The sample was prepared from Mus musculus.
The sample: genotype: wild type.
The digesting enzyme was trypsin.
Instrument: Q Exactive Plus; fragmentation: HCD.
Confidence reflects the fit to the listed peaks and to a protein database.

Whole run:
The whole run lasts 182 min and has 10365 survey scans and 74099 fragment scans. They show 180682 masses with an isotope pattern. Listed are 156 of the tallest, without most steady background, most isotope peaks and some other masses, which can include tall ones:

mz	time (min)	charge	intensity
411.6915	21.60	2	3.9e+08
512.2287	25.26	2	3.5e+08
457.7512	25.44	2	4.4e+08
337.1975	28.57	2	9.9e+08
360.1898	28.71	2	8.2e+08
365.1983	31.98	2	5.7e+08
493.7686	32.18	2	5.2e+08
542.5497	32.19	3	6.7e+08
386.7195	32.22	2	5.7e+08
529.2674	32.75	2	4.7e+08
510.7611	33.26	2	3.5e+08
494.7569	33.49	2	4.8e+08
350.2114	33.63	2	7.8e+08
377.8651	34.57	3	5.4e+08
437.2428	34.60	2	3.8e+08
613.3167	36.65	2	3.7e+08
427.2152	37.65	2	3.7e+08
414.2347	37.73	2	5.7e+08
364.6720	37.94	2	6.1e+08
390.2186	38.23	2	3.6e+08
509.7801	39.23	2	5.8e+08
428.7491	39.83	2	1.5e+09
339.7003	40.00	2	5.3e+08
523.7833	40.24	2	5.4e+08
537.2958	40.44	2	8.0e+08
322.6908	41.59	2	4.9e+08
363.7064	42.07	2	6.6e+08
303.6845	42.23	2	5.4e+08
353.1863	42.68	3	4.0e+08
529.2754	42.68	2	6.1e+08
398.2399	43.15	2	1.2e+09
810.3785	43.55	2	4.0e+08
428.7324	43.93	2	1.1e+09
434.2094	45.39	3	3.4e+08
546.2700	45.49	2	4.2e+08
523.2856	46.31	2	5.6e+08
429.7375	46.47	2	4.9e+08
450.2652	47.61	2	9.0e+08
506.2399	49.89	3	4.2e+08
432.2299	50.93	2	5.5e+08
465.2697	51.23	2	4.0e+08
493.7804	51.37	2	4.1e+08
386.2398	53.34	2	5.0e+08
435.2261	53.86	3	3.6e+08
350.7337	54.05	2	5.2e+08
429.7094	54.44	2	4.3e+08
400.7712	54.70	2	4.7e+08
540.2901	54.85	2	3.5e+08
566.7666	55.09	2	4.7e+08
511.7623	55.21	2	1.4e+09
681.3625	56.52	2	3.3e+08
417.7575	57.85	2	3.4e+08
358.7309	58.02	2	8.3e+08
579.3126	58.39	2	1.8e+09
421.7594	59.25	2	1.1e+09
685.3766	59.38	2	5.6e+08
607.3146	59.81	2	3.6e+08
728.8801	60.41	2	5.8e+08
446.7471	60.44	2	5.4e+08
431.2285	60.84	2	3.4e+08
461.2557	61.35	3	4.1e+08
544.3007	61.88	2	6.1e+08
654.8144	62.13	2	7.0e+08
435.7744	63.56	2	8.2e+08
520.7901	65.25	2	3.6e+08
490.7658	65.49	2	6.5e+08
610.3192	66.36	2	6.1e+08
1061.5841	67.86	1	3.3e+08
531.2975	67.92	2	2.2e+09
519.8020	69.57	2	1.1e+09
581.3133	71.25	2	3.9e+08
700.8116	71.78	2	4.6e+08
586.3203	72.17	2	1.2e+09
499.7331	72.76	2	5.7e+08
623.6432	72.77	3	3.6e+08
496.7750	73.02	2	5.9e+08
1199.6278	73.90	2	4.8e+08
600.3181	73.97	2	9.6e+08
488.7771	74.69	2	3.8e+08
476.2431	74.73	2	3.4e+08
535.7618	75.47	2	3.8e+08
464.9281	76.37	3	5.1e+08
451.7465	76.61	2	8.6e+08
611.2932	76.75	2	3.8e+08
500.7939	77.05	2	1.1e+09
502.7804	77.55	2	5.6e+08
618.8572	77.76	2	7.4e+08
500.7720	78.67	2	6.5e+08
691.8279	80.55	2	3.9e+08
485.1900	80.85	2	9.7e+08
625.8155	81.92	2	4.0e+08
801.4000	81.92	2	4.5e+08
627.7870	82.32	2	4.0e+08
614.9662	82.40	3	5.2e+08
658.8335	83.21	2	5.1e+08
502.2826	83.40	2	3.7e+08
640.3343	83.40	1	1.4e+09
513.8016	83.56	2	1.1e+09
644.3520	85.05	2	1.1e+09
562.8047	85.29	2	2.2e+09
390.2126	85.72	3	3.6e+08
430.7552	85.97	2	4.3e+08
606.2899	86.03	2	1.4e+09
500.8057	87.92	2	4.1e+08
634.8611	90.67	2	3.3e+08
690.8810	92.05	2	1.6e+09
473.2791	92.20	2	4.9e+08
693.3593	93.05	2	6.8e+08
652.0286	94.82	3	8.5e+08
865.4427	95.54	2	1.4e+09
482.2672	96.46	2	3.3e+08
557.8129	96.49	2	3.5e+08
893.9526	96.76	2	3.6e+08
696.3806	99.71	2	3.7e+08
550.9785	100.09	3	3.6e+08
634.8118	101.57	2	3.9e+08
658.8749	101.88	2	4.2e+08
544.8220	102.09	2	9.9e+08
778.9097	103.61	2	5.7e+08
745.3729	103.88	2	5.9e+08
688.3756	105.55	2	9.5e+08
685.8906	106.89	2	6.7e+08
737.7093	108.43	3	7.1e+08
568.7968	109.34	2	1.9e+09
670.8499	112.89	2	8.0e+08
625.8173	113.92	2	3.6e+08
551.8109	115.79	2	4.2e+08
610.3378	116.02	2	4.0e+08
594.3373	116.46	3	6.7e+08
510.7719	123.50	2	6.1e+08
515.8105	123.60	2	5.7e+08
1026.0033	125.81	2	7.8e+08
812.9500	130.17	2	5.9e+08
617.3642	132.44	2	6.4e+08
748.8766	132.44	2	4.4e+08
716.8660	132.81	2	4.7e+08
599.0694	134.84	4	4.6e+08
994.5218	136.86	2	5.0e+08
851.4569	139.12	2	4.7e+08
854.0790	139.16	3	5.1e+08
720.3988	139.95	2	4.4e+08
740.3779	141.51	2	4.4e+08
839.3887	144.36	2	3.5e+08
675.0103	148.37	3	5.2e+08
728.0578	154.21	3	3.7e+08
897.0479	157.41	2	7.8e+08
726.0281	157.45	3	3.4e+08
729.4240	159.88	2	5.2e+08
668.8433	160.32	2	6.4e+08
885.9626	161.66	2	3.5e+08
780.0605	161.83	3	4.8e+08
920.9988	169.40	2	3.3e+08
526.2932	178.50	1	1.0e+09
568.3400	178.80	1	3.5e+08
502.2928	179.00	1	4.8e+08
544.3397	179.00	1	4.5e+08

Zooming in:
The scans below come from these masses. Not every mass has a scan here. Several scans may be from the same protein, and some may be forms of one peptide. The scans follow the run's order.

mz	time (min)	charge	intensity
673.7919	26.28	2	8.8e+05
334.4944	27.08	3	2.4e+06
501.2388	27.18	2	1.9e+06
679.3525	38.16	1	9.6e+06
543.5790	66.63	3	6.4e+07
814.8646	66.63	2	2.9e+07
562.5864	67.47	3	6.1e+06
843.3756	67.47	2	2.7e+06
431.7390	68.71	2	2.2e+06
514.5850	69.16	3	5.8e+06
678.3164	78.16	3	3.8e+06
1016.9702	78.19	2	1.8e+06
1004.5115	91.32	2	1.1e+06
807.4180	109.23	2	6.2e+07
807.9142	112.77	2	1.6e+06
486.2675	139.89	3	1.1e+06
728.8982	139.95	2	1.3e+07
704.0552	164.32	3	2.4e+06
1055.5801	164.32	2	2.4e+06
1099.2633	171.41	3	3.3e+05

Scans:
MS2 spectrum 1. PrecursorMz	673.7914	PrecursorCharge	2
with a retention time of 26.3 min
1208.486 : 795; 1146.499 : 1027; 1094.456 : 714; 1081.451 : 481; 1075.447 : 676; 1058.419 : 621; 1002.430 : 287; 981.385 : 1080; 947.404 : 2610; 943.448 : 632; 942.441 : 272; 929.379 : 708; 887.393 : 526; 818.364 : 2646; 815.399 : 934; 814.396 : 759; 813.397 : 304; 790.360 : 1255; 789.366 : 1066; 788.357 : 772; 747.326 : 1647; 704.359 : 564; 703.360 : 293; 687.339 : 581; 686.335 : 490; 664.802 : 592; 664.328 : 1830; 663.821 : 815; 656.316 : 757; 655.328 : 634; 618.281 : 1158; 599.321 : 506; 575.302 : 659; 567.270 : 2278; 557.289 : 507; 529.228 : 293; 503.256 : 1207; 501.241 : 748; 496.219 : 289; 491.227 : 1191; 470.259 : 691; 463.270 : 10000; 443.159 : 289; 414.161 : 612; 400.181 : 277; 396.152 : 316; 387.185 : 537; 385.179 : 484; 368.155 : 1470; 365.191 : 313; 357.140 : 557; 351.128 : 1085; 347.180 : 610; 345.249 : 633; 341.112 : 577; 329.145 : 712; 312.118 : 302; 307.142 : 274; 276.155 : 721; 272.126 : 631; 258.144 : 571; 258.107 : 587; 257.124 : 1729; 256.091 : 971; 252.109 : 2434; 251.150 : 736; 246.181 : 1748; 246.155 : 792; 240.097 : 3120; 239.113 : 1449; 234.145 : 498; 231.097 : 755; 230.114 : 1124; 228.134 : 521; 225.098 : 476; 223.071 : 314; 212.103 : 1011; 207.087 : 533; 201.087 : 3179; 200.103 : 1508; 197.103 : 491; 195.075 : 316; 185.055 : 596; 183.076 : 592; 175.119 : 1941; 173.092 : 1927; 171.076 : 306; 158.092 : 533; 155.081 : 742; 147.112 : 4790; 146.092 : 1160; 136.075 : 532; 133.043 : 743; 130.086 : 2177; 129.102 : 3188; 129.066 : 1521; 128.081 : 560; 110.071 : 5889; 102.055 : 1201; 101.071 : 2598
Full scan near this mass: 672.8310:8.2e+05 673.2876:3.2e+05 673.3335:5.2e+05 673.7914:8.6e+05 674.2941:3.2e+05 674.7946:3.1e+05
Matched peaks: 147.112: y1, 276.155: y2, 470.259: y4, 557.289: y5, 887.393: y8, 1002.430: y9, 129.102: y1-H2O, 130.086: y1-NH3, 258.144: y2-H2O, 185.055: b2-H2O, 256.091: b3-H2O, 101.071: Q immonium, 102.055: E immonium
Match: DSAADQSDSPPEK
Chance of being right: 90%
From: Opioid growth factor receptor-like protein 1 (Ogfrl1, Q8VE52)

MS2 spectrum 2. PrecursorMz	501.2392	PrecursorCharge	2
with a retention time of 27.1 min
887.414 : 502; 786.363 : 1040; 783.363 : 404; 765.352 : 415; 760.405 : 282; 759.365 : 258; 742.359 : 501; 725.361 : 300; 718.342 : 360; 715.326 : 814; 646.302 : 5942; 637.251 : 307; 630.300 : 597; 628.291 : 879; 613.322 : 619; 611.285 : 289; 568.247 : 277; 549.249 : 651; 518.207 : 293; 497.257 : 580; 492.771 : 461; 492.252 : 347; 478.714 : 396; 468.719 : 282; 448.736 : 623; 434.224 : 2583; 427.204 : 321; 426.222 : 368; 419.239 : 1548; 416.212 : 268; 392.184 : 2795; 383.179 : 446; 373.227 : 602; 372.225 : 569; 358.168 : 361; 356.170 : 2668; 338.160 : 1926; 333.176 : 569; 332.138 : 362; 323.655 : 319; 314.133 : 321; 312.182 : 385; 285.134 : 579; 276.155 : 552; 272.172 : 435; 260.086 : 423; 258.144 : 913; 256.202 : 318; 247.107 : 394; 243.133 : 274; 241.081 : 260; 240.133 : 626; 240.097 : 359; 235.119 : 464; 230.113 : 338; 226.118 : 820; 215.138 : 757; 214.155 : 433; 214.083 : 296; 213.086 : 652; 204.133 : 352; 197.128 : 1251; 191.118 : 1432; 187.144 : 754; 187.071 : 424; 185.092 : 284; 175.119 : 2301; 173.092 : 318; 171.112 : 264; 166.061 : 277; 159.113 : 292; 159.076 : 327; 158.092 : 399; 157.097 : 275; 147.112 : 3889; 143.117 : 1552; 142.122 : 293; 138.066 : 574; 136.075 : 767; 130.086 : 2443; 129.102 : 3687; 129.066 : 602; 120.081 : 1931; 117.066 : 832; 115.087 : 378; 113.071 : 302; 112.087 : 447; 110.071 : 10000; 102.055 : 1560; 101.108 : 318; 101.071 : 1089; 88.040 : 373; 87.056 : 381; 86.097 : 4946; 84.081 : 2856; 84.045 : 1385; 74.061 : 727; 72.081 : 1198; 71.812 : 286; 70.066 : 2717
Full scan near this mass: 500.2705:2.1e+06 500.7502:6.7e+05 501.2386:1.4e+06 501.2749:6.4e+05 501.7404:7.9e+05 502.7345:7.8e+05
Matched peaks: 147.112: y1, 276.155: y2, 333.176: y3, 434.224: y4, 549.249: y5, 646.302: y6, 323.655: y6^2, 783.363: y7, 392.184: y7^2, 356.170: b3, 568.247: b5, 129.102: y1-H2O, 130.086: y1-NH3, 258.144: y2-H2O, 416.212: y4-H2O, 628.291: y6-H2O, 765.352: y7-H2O, 383.179: y7-H2O^2, 338.160: b3-H2O, 191.118: a2, 159.076: internal-TG, 185.092: internal-PD-CO, 187.071: internal-GE, 213.086: internal-PD, 235.119: internal-HP, 285.134: internal-FH, 314.133: internal-PDT, 70.066: P immonium, 74.061: T immonium, 84.045: E-H2O immonium, 84.081: K-NH3 immonium, 88.040: D immonium, 101.108: K immonium, 102.055: E immonium, 110.071: H immonium, 120.081: F immonium
Match: AFHPDTGEK
Chance of being right: 99%
From: Sideroflexin-3 (Sfxn3, Q91V61) (or a close relative)

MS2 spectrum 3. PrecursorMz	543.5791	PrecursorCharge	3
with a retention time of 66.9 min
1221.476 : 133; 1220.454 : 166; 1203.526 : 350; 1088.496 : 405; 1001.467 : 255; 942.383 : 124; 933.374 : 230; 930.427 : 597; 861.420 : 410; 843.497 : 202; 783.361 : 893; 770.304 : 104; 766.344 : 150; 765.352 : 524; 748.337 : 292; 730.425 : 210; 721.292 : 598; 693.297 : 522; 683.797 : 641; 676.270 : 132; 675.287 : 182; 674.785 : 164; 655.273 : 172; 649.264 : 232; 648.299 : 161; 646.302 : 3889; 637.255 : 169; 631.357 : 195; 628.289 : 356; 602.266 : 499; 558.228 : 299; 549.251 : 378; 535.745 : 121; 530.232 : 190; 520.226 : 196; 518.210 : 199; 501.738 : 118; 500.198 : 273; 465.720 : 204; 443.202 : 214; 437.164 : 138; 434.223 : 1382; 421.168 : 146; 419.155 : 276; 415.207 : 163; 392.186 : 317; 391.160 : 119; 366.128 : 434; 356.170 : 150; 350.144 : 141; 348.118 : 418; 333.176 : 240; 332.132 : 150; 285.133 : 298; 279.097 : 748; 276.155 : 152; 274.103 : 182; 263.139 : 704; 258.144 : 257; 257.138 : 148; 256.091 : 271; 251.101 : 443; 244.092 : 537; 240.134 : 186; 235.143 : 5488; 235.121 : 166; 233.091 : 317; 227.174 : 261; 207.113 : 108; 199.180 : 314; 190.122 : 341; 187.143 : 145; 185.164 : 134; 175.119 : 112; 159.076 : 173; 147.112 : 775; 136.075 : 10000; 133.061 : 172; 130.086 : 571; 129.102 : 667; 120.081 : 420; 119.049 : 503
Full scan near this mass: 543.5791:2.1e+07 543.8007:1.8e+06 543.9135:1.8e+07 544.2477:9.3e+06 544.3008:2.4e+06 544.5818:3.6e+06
Compared with scan 2, the neutral mass is about 627.25 Da heavier. Shared peaks include that scan's y1, y2, y3, y4, y5, y6, y7 and y7^2.
Matched peaks: 147.112: y1, 276.155: y2, 333.176: y3, 434.223: y4, 549.251: y5, 646.302: y6, 783.361: y7, 392.186: y7^2, 930.427: y8, 465.720: y8^2, 1001.467: y9, 1088.496: y10, 1203.526: y11, 602.266: y11^2, 683.797: y12^2, 263.139: b2, 129.102: y1-H2O, 130.086: y1-NH3, 258.144: y2-H2O, 628.289: y6-H2O, 765.352: y7-H2O, 535.745: y10-H2O^2, 675.287: y12-NH3^2, 235.143: a2, 159.076: internal-SA, 251.101: internal-YD-CO, 256.091: internal-DSA-H2O, 257.138: internal-FH-CO, 274.103: internal-DSA, 279.097: internal-YD, 285.133: internal-FH, 348.118: internal-YDS-H2O, 350.144: internal-HPD, 356.170: internal-AFH, 366.128: internal-YDS, 421.168: internal-DSAF, 437.164: internal-YDSA, 443.202: internal-SAFH, 500.198: internal-PDTGE, 120.081: F immonium, 136.075: Y immonium
Match: YVYDSAFHPDTGEK
Chance of being right: 99%
From: Sideroflexin-3 (Sfxn3, Q91V61)

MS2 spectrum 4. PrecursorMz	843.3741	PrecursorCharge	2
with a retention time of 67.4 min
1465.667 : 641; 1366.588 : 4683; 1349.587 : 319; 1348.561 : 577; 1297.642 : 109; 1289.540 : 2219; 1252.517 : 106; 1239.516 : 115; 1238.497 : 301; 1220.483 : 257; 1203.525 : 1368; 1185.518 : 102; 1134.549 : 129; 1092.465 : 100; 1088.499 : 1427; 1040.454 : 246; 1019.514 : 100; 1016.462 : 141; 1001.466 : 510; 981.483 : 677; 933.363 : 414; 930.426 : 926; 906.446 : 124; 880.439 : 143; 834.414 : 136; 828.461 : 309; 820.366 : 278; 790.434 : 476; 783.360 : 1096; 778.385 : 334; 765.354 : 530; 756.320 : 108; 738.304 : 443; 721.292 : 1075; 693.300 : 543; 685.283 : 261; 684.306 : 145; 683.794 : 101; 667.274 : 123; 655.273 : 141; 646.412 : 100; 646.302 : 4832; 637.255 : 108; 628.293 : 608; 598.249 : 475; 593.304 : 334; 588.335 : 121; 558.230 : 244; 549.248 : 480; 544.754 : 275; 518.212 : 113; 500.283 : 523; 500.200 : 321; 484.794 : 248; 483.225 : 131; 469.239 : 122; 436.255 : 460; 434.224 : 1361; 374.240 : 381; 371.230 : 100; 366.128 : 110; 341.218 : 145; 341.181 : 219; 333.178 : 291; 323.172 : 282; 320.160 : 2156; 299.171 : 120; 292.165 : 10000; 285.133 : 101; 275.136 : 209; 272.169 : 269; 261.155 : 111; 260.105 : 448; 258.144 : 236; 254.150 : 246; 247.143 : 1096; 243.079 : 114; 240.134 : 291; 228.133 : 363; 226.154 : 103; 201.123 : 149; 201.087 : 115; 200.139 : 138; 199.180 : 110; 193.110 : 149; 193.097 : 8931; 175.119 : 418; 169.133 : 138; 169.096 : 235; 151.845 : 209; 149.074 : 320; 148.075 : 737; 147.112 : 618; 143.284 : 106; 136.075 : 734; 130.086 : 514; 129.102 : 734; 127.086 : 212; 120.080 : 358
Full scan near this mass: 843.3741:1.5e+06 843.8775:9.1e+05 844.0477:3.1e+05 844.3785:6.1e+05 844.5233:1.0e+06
Relative to scan 3, this peptide measures about 57.02 Da heavier. The peaks in common include scan 3's y5, y6, y7, y8, y9, y10, y11 and y12^2. Shifted by that mass: scan 3's b2 to 320.160.
Matched peaks: 147.112: y1, 333.178: y3, 434.224: y4, 549.248: y5, 646.302: y6, 783.360: y7, 930.426: y8, 1001.466: y9, 1088.499: y10, 544.754: y10^2, 1203.525: y11, 1366.588: y12, 683.794: y12^2, 1465.667: y13, 320.160: b2, 483.225: b3, 598.249: b4, 685.283: b5, 756.320: b6, 1040.454: b8, 1252.517: b10, 129.102: y1-H2O, 130.086: y1-NH3, 258.144: y2-H2O, 628.293: y6-H2O, 765.354: y7-H2O, 1185.518: y11-H2O, 1348.561: y12-H2O, 667.274: b5-H2O, 738.304: b6-H2O, 193.097: a1, 292.165: a2, 285.133: internal-FH, 366.128: internal-YDS, 500.200: internal-PDTGE, 120.080: F immonium, 136.075: Y immonium
Match: [+57.0215]-YVYDSAFHPDTGEK
Chance of being right: 85%
From: Sideroflexin-3 (Sfxn3, Q91V61)

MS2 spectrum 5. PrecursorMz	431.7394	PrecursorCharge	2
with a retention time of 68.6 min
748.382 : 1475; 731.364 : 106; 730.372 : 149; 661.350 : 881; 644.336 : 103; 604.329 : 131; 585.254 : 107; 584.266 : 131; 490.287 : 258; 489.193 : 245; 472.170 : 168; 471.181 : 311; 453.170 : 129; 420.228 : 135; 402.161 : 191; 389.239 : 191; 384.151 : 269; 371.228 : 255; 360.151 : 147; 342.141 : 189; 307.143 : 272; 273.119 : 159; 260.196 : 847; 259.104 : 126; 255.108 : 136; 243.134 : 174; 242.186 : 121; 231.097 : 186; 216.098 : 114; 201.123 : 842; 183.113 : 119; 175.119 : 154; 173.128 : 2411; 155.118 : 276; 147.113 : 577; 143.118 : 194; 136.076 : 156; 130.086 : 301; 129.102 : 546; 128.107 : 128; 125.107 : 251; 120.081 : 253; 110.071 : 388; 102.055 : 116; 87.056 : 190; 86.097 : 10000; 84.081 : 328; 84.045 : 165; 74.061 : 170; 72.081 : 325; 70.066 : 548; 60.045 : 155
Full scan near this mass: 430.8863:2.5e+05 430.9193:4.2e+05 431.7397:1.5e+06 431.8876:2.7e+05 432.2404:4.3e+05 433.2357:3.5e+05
Matched peaks: 147.113: y1, 307.143: y2, 420.228: y3, 201.123: b2, 129.102: y1-H2O, 130.086: y1-NH3, 644.336: y5-H2O, 183.113: b2-H2O, 60.045: a1, 173.128: a2, 243.134: internal-LE, 84.045: E-H2O immonium, 84.081: K-NH3 immonium, 86.097: L/I immonium, 102.055: E immonium
Match: SLEILC[+57.0215]K
Chance of being right: 25%
Next best: SIELC[+57.0215]LK (20%); SLEIC[+57.0215]IK (20%)

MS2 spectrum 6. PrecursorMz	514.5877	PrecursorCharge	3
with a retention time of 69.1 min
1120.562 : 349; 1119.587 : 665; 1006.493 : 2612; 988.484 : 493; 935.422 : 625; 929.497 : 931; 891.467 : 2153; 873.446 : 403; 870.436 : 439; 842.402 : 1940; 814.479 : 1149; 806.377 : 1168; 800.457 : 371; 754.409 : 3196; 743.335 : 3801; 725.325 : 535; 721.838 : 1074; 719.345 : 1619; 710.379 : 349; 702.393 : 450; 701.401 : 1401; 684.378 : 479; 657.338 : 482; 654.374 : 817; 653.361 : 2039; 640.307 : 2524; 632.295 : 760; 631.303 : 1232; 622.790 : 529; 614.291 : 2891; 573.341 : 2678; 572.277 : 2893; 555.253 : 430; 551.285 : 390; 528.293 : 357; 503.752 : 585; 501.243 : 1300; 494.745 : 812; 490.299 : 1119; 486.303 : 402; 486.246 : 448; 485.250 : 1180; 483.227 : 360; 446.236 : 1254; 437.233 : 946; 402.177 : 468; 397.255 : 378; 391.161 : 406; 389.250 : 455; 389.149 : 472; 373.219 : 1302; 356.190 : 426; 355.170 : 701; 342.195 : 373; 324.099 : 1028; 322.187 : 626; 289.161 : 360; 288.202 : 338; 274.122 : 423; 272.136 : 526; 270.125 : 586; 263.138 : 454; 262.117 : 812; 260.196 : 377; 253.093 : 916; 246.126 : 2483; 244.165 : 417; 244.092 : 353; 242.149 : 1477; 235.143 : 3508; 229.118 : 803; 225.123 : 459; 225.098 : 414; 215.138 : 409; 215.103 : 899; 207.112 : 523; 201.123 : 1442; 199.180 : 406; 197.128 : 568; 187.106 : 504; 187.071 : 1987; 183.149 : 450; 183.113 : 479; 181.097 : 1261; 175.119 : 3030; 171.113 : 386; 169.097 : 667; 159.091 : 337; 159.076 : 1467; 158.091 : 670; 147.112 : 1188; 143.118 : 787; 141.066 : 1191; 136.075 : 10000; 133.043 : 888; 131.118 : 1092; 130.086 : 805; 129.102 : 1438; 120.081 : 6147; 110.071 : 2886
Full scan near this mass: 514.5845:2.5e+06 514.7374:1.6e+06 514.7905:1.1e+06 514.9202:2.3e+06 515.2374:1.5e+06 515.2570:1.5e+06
Matched peaks: 175.119: y1, 288.202: y2, 389.250: y3, 490.299: y4, 653.361: y5, 754.409: y6, 891.467: y7, 446.236: y7^2, 1006.493: y8, 503.752: y8^2, 1119.587: y9, 640.307: y10^2, 721.838: y11^2, 263.138: b2, 158.091: y1-NH3, 437.233: y7-H2O^2, 988.484: y8-H2O, 494.745: y8-H2O^2, 551.285: y9-H2O^2, 631.303: y10-H2O^2, 235.143: a2, 389.149: internal-C[+57.0215]ID, 402.177: internal-HTY, 110.071: H immonium, 133.043: C(cam) immonium, 136.075: Y immonium
Match: VYC[+57.0215]IDHTYTTIR
Chance of being right: 99%
From: Rap guanine nucleotide exchange factor 4 (Rapgef4, Q9EQZ6)

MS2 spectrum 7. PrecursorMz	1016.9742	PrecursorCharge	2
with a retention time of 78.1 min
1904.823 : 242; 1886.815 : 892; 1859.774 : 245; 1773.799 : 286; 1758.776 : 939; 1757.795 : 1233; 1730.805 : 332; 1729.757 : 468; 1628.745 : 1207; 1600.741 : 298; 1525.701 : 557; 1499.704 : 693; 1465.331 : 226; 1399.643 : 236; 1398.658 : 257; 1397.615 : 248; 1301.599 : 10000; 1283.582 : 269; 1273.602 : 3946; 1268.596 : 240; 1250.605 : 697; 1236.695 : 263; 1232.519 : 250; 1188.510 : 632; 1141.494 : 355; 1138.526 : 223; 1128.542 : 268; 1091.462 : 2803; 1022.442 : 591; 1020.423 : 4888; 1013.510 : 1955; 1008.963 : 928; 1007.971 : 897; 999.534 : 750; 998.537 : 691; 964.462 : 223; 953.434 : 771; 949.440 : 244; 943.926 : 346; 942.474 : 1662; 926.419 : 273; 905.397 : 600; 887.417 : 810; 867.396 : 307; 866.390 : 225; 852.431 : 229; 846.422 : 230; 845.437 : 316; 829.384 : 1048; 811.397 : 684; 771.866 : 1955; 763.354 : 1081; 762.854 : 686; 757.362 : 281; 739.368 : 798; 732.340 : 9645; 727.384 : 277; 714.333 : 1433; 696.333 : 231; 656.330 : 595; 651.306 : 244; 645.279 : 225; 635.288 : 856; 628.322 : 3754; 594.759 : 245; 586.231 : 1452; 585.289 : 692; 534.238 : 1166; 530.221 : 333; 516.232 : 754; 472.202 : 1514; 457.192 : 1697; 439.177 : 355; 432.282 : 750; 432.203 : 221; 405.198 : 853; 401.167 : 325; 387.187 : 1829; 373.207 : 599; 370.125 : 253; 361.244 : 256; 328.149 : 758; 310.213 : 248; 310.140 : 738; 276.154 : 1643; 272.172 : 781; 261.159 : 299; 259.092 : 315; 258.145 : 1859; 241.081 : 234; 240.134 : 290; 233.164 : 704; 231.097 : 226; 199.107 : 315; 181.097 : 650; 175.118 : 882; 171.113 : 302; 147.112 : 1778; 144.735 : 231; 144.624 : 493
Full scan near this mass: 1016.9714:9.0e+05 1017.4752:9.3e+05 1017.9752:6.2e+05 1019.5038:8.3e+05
Matched peaks: 147.112: y1, 276.154: y2, 405.198: y3, 534.238: y4, 635.288: y5, 732.340: y6, 845.437: y7, 942.474: y8, 1013.510: y9, 1128.542: y10, 771.866: y13^2, 829.384: y14^2, 261.159: b2, 905.397: b7, 1020.423: b8, 1091.462: b9, 1188.510: b10, 594.759: b10^2, 1301.599: b11, 651.306: b11^2, 1398.658: b12, 1499.704: b13, 1628.745: b14, 1757.795: b15, 1886.815: b16, 943.926: b16^2, 258.145: y2-H2O, 387.187: y3-H2O, 516.232: y4-H2O, 714.333: y6-H2O, 1525.701: y13-NH3, 762.854: y13-H2O^2, 763.354: y13-NH3^2, 1283.582: b11-H2O, 233.164: a2, 1273.602: a11, 1600.741: a14, 1007.971: precursor-H2O^2, 171.113: internal-PT-CO, 181.097: internal-PT-H2O, 199.107: internal-PT, 231.097: internal-TE, 241.081: internal-EE-H2O, 259.092: internal-EE, 310.140: internal-PTE-H2O, 328.149: internal-PTE, 457.192: internal-PTEE, 530.221: internal-DERE, 586.231: internal-PTEEE
Match: FLDDEREDAPLPTEEEK
Chance of being right: 99%
From: Rap guanine nucleotide exchange factor 4 (Rapgef4, Q9EQZ6)

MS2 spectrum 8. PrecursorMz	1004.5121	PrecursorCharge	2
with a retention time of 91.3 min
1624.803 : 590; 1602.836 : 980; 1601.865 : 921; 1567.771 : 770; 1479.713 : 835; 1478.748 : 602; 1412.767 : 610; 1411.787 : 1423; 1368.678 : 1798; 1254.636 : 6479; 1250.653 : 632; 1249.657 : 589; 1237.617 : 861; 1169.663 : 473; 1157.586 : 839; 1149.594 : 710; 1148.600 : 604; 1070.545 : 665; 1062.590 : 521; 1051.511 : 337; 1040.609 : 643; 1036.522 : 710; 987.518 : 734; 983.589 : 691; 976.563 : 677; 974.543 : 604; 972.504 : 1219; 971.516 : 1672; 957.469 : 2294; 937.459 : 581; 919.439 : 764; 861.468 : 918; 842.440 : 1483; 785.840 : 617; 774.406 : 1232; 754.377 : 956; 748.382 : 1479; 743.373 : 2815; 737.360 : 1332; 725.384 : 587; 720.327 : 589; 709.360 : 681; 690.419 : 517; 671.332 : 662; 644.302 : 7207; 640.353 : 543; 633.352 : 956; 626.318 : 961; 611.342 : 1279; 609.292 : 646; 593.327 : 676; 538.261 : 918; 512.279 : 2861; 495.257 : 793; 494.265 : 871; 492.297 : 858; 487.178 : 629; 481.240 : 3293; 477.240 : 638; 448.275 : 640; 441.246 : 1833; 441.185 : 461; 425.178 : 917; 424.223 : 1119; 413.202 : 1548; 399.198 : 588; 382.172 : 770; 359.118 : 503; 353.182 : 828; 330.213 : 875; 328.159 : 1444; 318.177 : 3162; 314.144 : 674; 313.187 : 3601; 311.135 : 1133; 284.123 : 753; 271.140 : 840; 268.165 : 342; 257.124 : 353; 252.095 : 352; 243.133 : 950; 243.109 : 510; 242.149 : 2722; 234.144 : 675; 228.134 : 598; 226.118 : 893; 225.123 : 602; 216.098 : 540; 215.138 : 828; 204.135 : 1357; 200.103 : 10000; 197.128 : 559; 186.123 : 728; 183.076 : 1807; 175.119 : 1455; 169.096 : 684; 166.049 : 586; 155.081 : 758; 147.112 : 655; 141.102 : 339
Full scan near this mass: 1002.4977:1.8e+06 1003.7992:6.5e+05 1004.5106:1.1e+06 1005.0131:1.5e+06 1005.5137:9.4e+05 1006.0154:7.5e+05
Matched peaks: no assignments
Match: no confident match

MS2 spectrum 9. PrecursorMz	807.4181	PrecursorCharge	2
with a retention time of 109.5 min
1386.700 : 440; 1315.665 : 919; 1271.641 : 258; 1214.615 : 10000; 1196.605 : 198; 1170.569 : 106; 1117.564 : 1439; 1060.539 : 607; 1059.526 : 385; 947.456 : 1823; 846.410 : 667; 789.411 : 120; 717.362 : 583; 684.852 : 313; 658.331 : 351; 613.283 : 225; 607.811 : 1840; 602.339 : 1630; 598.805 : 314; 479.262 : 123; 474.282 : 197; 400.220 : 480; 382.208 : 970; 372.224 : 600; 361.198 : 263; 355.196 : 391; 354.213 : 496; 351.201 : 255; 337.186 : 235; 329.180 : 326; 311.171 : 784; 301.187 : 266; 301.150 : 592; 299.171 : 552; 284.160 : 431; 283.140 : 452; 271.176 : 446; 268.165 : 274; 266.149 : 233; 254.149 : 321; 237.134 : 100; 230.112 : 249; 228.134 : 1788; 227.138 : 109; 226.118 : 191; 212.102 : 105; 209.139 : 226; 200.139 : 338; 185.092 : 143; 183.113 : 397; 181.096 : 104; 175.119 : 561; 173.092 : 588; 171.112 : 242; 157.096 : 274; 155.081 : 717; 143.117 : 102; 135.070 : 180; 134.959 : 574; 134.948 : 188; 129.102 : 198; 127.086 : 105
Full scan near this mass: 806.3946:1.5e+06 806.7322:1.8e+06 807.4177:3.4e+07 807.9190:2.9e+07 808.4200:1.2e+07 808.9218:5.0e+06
Matched peaks: 175.119: y1, 361.198: y2, 474.282: y3, 602.339: y4, 717.362: y5, 846.410: y6, 947.456: y7, 1060.539: y8, 1117.564: y9, 1214.615: y10, 607.811: y10^2, 1315.665: y11, 658.331: y11^2, 1386.700: y12, 228.134: b3, 299.171: b4, 400.220: b5, 1196.605: y10-H2O, 598.805: y10-H2O^2, 684.852: y12-H2O^2, 382.208: b5-H2O, 479.262: b6-H2O, 200.139: a3, 271.176: a4, 372.224: a5, 127.086: internal-PG-CO, 129.102: internal-GV-CO, 143.117: internal-VA-CO, 155.081: internal-PG, 157.096: internal-GV, 171.112: internal-VA, 173.092: internal-AT, 268.165: internal-PGL, 329.180: internal-GVAT, 613.283: internal-PGLTED
Match: AGVATPGLTEDQLWR
Chance of being right: 99%
From: Sideroflexin-3 (Sfxn3, Q91V61)

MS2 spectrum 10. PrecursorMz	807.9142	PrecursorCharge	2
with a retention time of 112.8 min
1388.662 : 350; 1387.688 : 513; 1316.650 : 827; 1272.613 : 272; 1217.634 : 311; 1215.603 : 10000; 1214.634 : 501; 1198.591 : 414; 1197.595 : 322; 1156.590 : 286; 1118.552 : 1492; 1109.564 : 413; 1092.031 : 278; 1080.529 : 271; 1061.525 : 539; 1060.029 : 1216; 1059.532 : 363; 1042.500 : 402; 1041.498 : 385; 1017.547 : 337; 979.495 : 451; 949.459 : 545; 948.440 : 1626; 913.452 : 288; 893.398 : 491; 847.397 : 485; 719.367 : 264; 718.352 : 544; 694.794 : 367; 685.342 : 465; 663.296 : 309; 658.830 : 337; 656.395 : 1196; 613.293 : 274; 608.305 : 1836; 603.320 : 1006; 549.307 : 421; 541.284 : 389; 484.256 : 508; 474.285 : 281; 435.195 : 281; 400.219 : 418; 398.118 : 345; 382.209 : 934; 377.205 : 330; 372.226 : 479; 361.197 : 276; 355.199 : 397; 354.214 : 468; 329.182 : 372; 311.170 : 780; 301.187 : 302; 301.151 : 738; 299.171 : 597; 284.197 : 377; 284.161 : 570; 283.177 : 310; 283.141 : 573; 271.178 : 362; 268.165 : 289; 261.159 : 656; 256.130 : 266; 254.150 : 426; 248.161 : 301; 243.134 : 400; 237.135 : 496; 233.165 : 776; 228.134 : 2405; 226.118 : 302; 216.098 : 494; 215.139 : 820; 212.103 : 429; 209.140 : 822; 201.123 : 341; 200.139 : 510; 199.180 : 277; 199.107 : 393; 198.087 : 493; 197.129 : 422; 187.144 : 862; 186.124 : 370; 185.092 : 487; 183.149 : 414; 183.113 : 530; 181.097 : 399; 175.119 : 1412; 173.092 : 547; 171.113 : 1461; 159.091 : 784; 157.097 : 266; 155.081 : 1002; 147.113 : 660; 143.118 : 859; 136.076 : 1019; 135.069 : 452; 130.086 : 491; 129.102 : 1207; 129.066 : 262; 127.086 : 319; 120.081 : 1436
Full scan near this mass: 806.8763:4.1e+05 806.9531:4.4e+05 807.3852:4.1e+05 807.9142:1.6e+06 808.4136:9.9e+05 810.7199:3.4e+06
Relative to scan 9, this peptide measures about 0.99 Da heavier. The peaks in common include that scan's b3, b4, b5, y1, y2 and y3. Moved by the same mass: that scan's y4 to 603.320, y5 to 718.352, y6 to 847.397, y7 to 948.440, y8 to 1061.525.
Matched peaks: 175.119: y1, 361.197: y2, 474.285: y3, 603.320: y4, 718.352: y5, 847.397: y6, 948.440: y7, 1061.525: y8, 1118.552: y9, 1215.603: y10, 608.305: y10^2, 1316.650: y11, 658.830: y11^2, 1387.688: y12, 129.066: b2, 228.134: b3, 299.171: b4, 400.219: b5, 1197.595: y10-H2O, 685.342: y12-H2O^2, 382.209: b5-H2O, 200.139: a3, 271.178: a4, 372.226: a5, 127.086: internal-PG-CO, 129.102: internal-GV-CO, 143.118: internal-VA-CO, 155.081: internal-PG, 157.097: internal-GV, 171.113: internal-VA, 173.092: internal-AT, 181.097: internal-TP-H2O, 187.144: internal-LT-CO, 197.129: internal-LT-H2O, 199.107: internal-TP, 215.139: internal-LT, 243.134: internal-Q[+0.9840]L, 256.130: internal-TPG, 268.165: internal-PGL, 329.182: internal-GVAT, 159.091: W immonium, 1198.591: y10-H2O+i
Match: AGVATPGLTEDQ[+0.9840]LWR
Chance of being right: 99%
From: Sideroflexin-3 (Sfxn3, Q91V61)

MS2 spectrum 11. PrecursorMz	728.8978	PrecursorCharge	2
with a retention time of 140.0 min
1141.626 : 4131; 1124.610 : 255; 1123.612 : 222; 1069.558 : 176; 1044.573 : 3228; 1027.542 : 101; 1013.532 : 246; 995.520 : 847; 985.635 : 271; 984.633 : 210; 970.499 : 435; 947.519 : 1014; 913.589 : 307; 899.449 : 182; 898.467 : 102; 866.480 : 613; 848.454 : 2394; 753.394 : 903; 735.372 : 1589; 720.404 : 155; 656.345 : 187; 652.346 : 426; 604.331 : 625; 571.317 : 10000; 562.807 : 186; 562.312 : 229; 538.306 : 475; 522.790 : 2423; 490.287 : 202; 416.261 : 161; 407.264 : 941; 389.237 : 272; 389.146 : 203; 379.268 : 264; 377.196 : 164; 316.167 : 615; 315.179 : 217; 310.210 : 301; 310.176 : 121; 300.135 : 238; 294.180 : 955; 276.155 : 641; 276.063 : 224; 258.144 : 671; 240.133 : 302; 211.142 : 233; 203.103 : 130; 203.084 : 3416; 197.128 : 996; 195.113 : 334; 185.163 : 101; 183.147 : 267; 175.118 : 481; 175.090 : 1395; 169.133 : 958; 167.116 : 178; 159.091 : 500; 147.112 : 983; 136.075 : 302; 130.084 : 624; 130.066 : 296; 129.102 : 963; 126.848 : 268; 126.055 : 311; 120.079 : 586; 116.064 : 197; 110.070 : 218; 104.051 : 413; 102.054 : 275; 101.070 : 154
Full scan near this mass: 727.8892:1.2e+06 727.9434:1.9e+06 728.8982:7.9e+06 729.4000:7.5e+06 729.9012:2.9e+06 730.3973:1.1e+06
Matched peaks: 147.112: y1, 276.155: y2, 389.237: y3, 490.287: y4, 604.331: y5, 735.372: y6, 848.454: y7, 947.519: y8, 1044.573: y9, 522.790: y9^2, 1141.626: y10, 571.317: y10^2, 203.084: b2, 316.167: b3, 129.102: y1-H2O, 130.084: y1-NH3, 258.144: y2-H2O, 1027.542: y9-NH3, 1123.612: y10-H2O, 562.312: y10-H2O^2, 562.807: y10-NH3^2, 175.090: a2, 167.116: internal-PP-CO, 169.133: internal-PV-CO, 183.147: internal-IP-CO, 195.113: internal-PP, 197.128: internal-PV, 211.142: internal-IP, 294.180: internal-PPV, 310.210: internal-PVI, 407.264: internal-IPPV, 538.306: internal-PPVIM, 652.346: internal-PPVIMN, 656.345: internal-PVIMNT, 102.054: E immonium, 104.051: M immonium, 1124.610: y10-H2O+i
Match: MAIPPVIMNTLEK
Chance of being right: 99%
From: Sideroflexin-3 (Sfxn3, Q91V61)

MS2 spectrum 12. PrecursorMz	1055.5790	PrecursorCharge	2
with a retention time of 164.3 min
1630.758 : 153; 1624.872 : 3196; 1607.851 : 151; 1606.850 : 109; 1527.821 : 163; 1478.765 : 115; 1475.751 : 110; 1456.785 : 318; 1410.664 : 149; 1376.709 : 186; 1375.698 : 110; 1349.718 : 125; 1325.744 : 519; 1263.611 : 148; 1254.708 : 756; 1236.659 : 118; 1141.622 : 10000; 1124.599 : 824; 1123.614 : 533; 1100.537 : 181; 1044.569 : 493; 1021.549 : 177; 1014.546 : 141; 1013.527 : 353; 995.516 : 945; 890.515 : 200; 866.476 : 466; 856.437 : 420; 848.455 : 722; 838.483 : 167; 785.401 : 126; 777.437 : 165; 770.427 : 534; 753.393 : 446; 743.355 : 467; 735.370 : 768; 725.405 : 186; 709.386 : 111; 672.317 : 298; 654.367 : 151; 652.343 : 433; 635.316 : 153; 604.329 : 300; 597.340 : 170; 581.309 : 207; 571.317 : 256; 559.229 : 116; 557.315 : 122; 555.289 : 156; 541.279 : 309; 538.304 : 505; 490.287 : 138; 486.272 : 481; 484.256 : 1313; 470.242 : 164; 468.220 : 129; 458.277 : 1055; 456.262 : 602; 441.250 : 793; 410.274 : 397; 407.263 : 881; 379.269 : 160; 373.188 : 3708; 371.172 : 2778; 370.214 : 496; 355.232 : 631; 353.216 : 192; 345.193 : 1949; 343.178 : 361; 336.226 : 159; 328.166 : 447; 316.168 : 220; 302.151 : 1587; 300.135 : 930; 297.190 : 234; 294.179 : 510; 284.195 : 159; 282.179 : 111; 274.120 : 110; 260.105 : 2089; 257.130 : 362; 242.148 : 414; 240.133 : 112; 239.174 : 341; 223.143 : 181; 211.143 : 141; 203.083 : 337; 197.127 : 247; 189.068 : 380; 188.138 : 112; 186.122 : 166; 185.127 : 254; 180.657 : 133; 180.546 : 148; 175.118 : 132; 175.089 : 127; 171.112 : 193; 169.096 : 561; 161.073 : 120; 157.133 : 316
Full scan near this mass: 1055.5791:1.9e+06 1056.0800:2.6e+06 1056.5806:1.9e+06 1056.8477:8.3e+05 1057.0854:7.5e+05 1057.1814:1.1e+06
Relative to scan 11, this peptide measures about 653.36 Da heavier. The peaks in common include that scan's y4, y5, y6, y7, y9, y10 and y10^2. Shifted by that mass: scan 11's b2 to 856.437 (b9 here).
Matched peaks: 490.287: y4, 604.329: y5, 735.370: y6, 848.455: y7, 1044.569: y9, 1141.622: y10, 571.317: y10^2, 1254.708: y11, 1325.744: y12, 1456.785: y13, 1527.821: y14, 1624.872: y15, 171.112: b2, 302.151: b3, 373.188: b4, 486.272: b5, 654.367: b7, 785.401: b8, 856.437: b9, 1123.614: y10-H2O, 1124.599: y10-NH3, 1606.850: y15-H2O, 1607.851: y15-NH3, 345.193: a4, 458.277: a5, 157.133: internal-AI-CO, 161.073: internal-GM-CO, 169.096: internal-PA, 175.089: internal-MA-CO, 185.127: internal-AI, 189.068: internal-GM, 197.127: internal-PV, 203.083: internal-MA, 211.143: internal-IP, 260.105: internal-GMA, 274.120: internal-AMA, 282.179: internal-AIP, 294.179: internal-PPV, 300.135: internal-PAM, 316.168: internal-MAI, 353.216: internal-AIPA, 371.172: internal-PAMA, 407.263: internal-IPPV, 441.250: internal-PVIM, 484.256: internal-PAMAI, 538.304: internal-PPVIM, 581.309: internal-PAMAIP, 652.343: internal-PPVIMN
Match: IGMAIPAMAIPPVIMNTLEK
Chance of being right: 99%
From: Sideroflexin-3 (Sfxn3, Q91V61)

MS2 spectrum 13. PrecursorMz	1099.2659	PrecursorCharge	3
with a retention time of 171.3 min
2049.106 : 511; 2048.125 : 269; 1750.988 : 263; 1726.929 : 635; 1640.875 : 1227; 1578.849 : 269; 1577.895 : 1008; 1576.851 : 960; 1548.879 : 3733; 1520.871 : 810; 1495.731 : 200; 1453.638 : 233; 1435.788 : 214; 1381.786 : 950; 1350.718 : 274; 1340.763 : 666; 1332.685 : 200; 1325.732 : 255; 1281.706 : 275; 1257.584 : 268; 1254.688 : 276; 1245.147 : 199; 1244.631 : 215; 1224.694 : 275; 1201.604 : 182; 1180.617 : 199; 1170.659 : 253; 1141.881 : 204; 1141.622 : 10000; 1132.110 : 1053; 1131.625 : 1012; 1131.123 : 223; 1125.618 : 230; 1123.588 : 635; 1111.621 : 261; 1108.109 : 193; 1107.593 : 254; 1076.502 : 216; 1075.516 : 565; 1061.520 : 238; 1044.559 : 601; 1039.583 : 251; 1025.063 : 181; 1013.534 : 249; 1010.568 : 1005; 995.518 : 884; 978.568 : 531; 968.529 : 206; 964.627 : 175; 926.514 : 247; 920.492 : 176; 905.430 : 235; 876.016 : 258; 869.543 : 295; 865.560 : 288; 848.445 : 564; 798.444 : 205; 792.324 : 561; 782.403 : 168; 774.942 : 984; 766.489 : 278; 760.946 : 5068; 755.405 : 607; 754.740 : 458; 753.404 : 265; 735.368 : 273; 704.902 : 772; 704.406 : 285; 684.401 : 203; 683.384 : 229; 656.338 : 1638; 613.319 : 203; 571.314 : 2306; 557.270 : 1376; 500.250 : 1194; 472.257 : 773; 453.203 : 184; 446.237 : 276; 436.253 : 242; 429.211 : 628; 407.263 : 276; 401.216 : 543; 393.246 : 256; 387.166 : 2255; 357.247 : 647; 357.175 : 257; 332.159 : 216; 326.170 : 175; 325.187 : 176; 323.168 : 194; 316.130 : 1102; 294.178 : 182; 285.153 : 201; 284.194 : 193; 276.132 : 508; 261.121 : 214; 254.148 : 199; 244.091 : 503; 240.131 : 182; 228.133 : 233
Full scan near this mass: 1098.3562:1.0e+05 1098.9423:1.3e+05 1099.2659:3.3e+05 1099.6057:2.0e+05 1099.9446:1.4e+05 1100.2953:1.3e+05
Matched peaks: no assignments
Match: none found

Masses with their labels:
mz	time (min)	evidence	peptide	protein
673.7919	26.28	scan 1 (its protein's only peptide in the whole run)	DSAADQSDSPPEK	Ogfrl1 (rests on one peptide)
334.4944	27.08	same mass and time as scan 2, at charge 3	AFHPDTGEK	Sfxn3 (or a close relative)
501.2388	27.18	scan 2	AFHPDTGEK	Sfxn3 (or a close relative)
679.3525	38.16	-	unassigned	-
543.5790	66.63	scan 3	YVYDSAFHPDTGEK	Sfxn3
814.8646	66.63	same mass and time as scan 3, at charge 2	YVYDSAFHPDTGEK	Sfxn3
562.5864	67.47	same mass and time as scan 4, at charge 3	[+57.0215]-YVYDSAFHPDTGEK	Sfxn3
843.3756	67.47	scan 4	[+57.0215]-YVYDSAFHPDTGEK	Sfxn3
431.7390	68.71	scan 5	SLEILC[+57.0215]K (only a guess)	-
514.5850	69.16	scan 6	VYC[+57.0215]IDHTYTTIR	Rapgef4
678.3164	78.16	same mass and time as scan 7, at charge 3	FLDDEREDAPLPTEEEK	Rapgef4
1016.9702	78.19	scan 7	FLDDEREDAPLPTEEEK	Rapgef4
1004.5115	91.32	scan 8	unassigned	-
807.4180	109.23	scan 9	AGVATPGLTEDQLWR	Sfxn3
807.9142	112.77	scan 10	AGVATPGLTEDQ[+0.9840]LWR	Sfxn3
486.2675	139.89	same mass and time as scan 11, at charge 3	MAIPPVIMNTLEK	Sfxn3
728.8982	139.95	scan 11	MAIPPVIMNTLEK	Sfxn3
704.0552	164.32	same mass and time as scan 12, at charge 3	IGMAIPAMAIPPVIMNTLEK	Sfxn3
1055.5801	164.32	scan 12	IGMAIPAMAIPPVIMNTLEK	Sfxn3
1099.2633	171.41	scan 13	unassigned	-

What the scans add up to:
- Scans 2, 3, 4, 9, 10, 11 and 12: 5 peptides of Sideroflexin-3 (Sfxn3, Q91V61). These scans cover residues 55-69, 72-85 and 233-252 of its 321 residues. 1 of the peptides could also come from a close relative.
- Scans 6 and 7: 2 peptides of Rap guanine nucleotide exchange factor 4 (Rapgef4, Q9EQZ6). These scans cover residues 289-305 and 674-685 of its 1011 residues.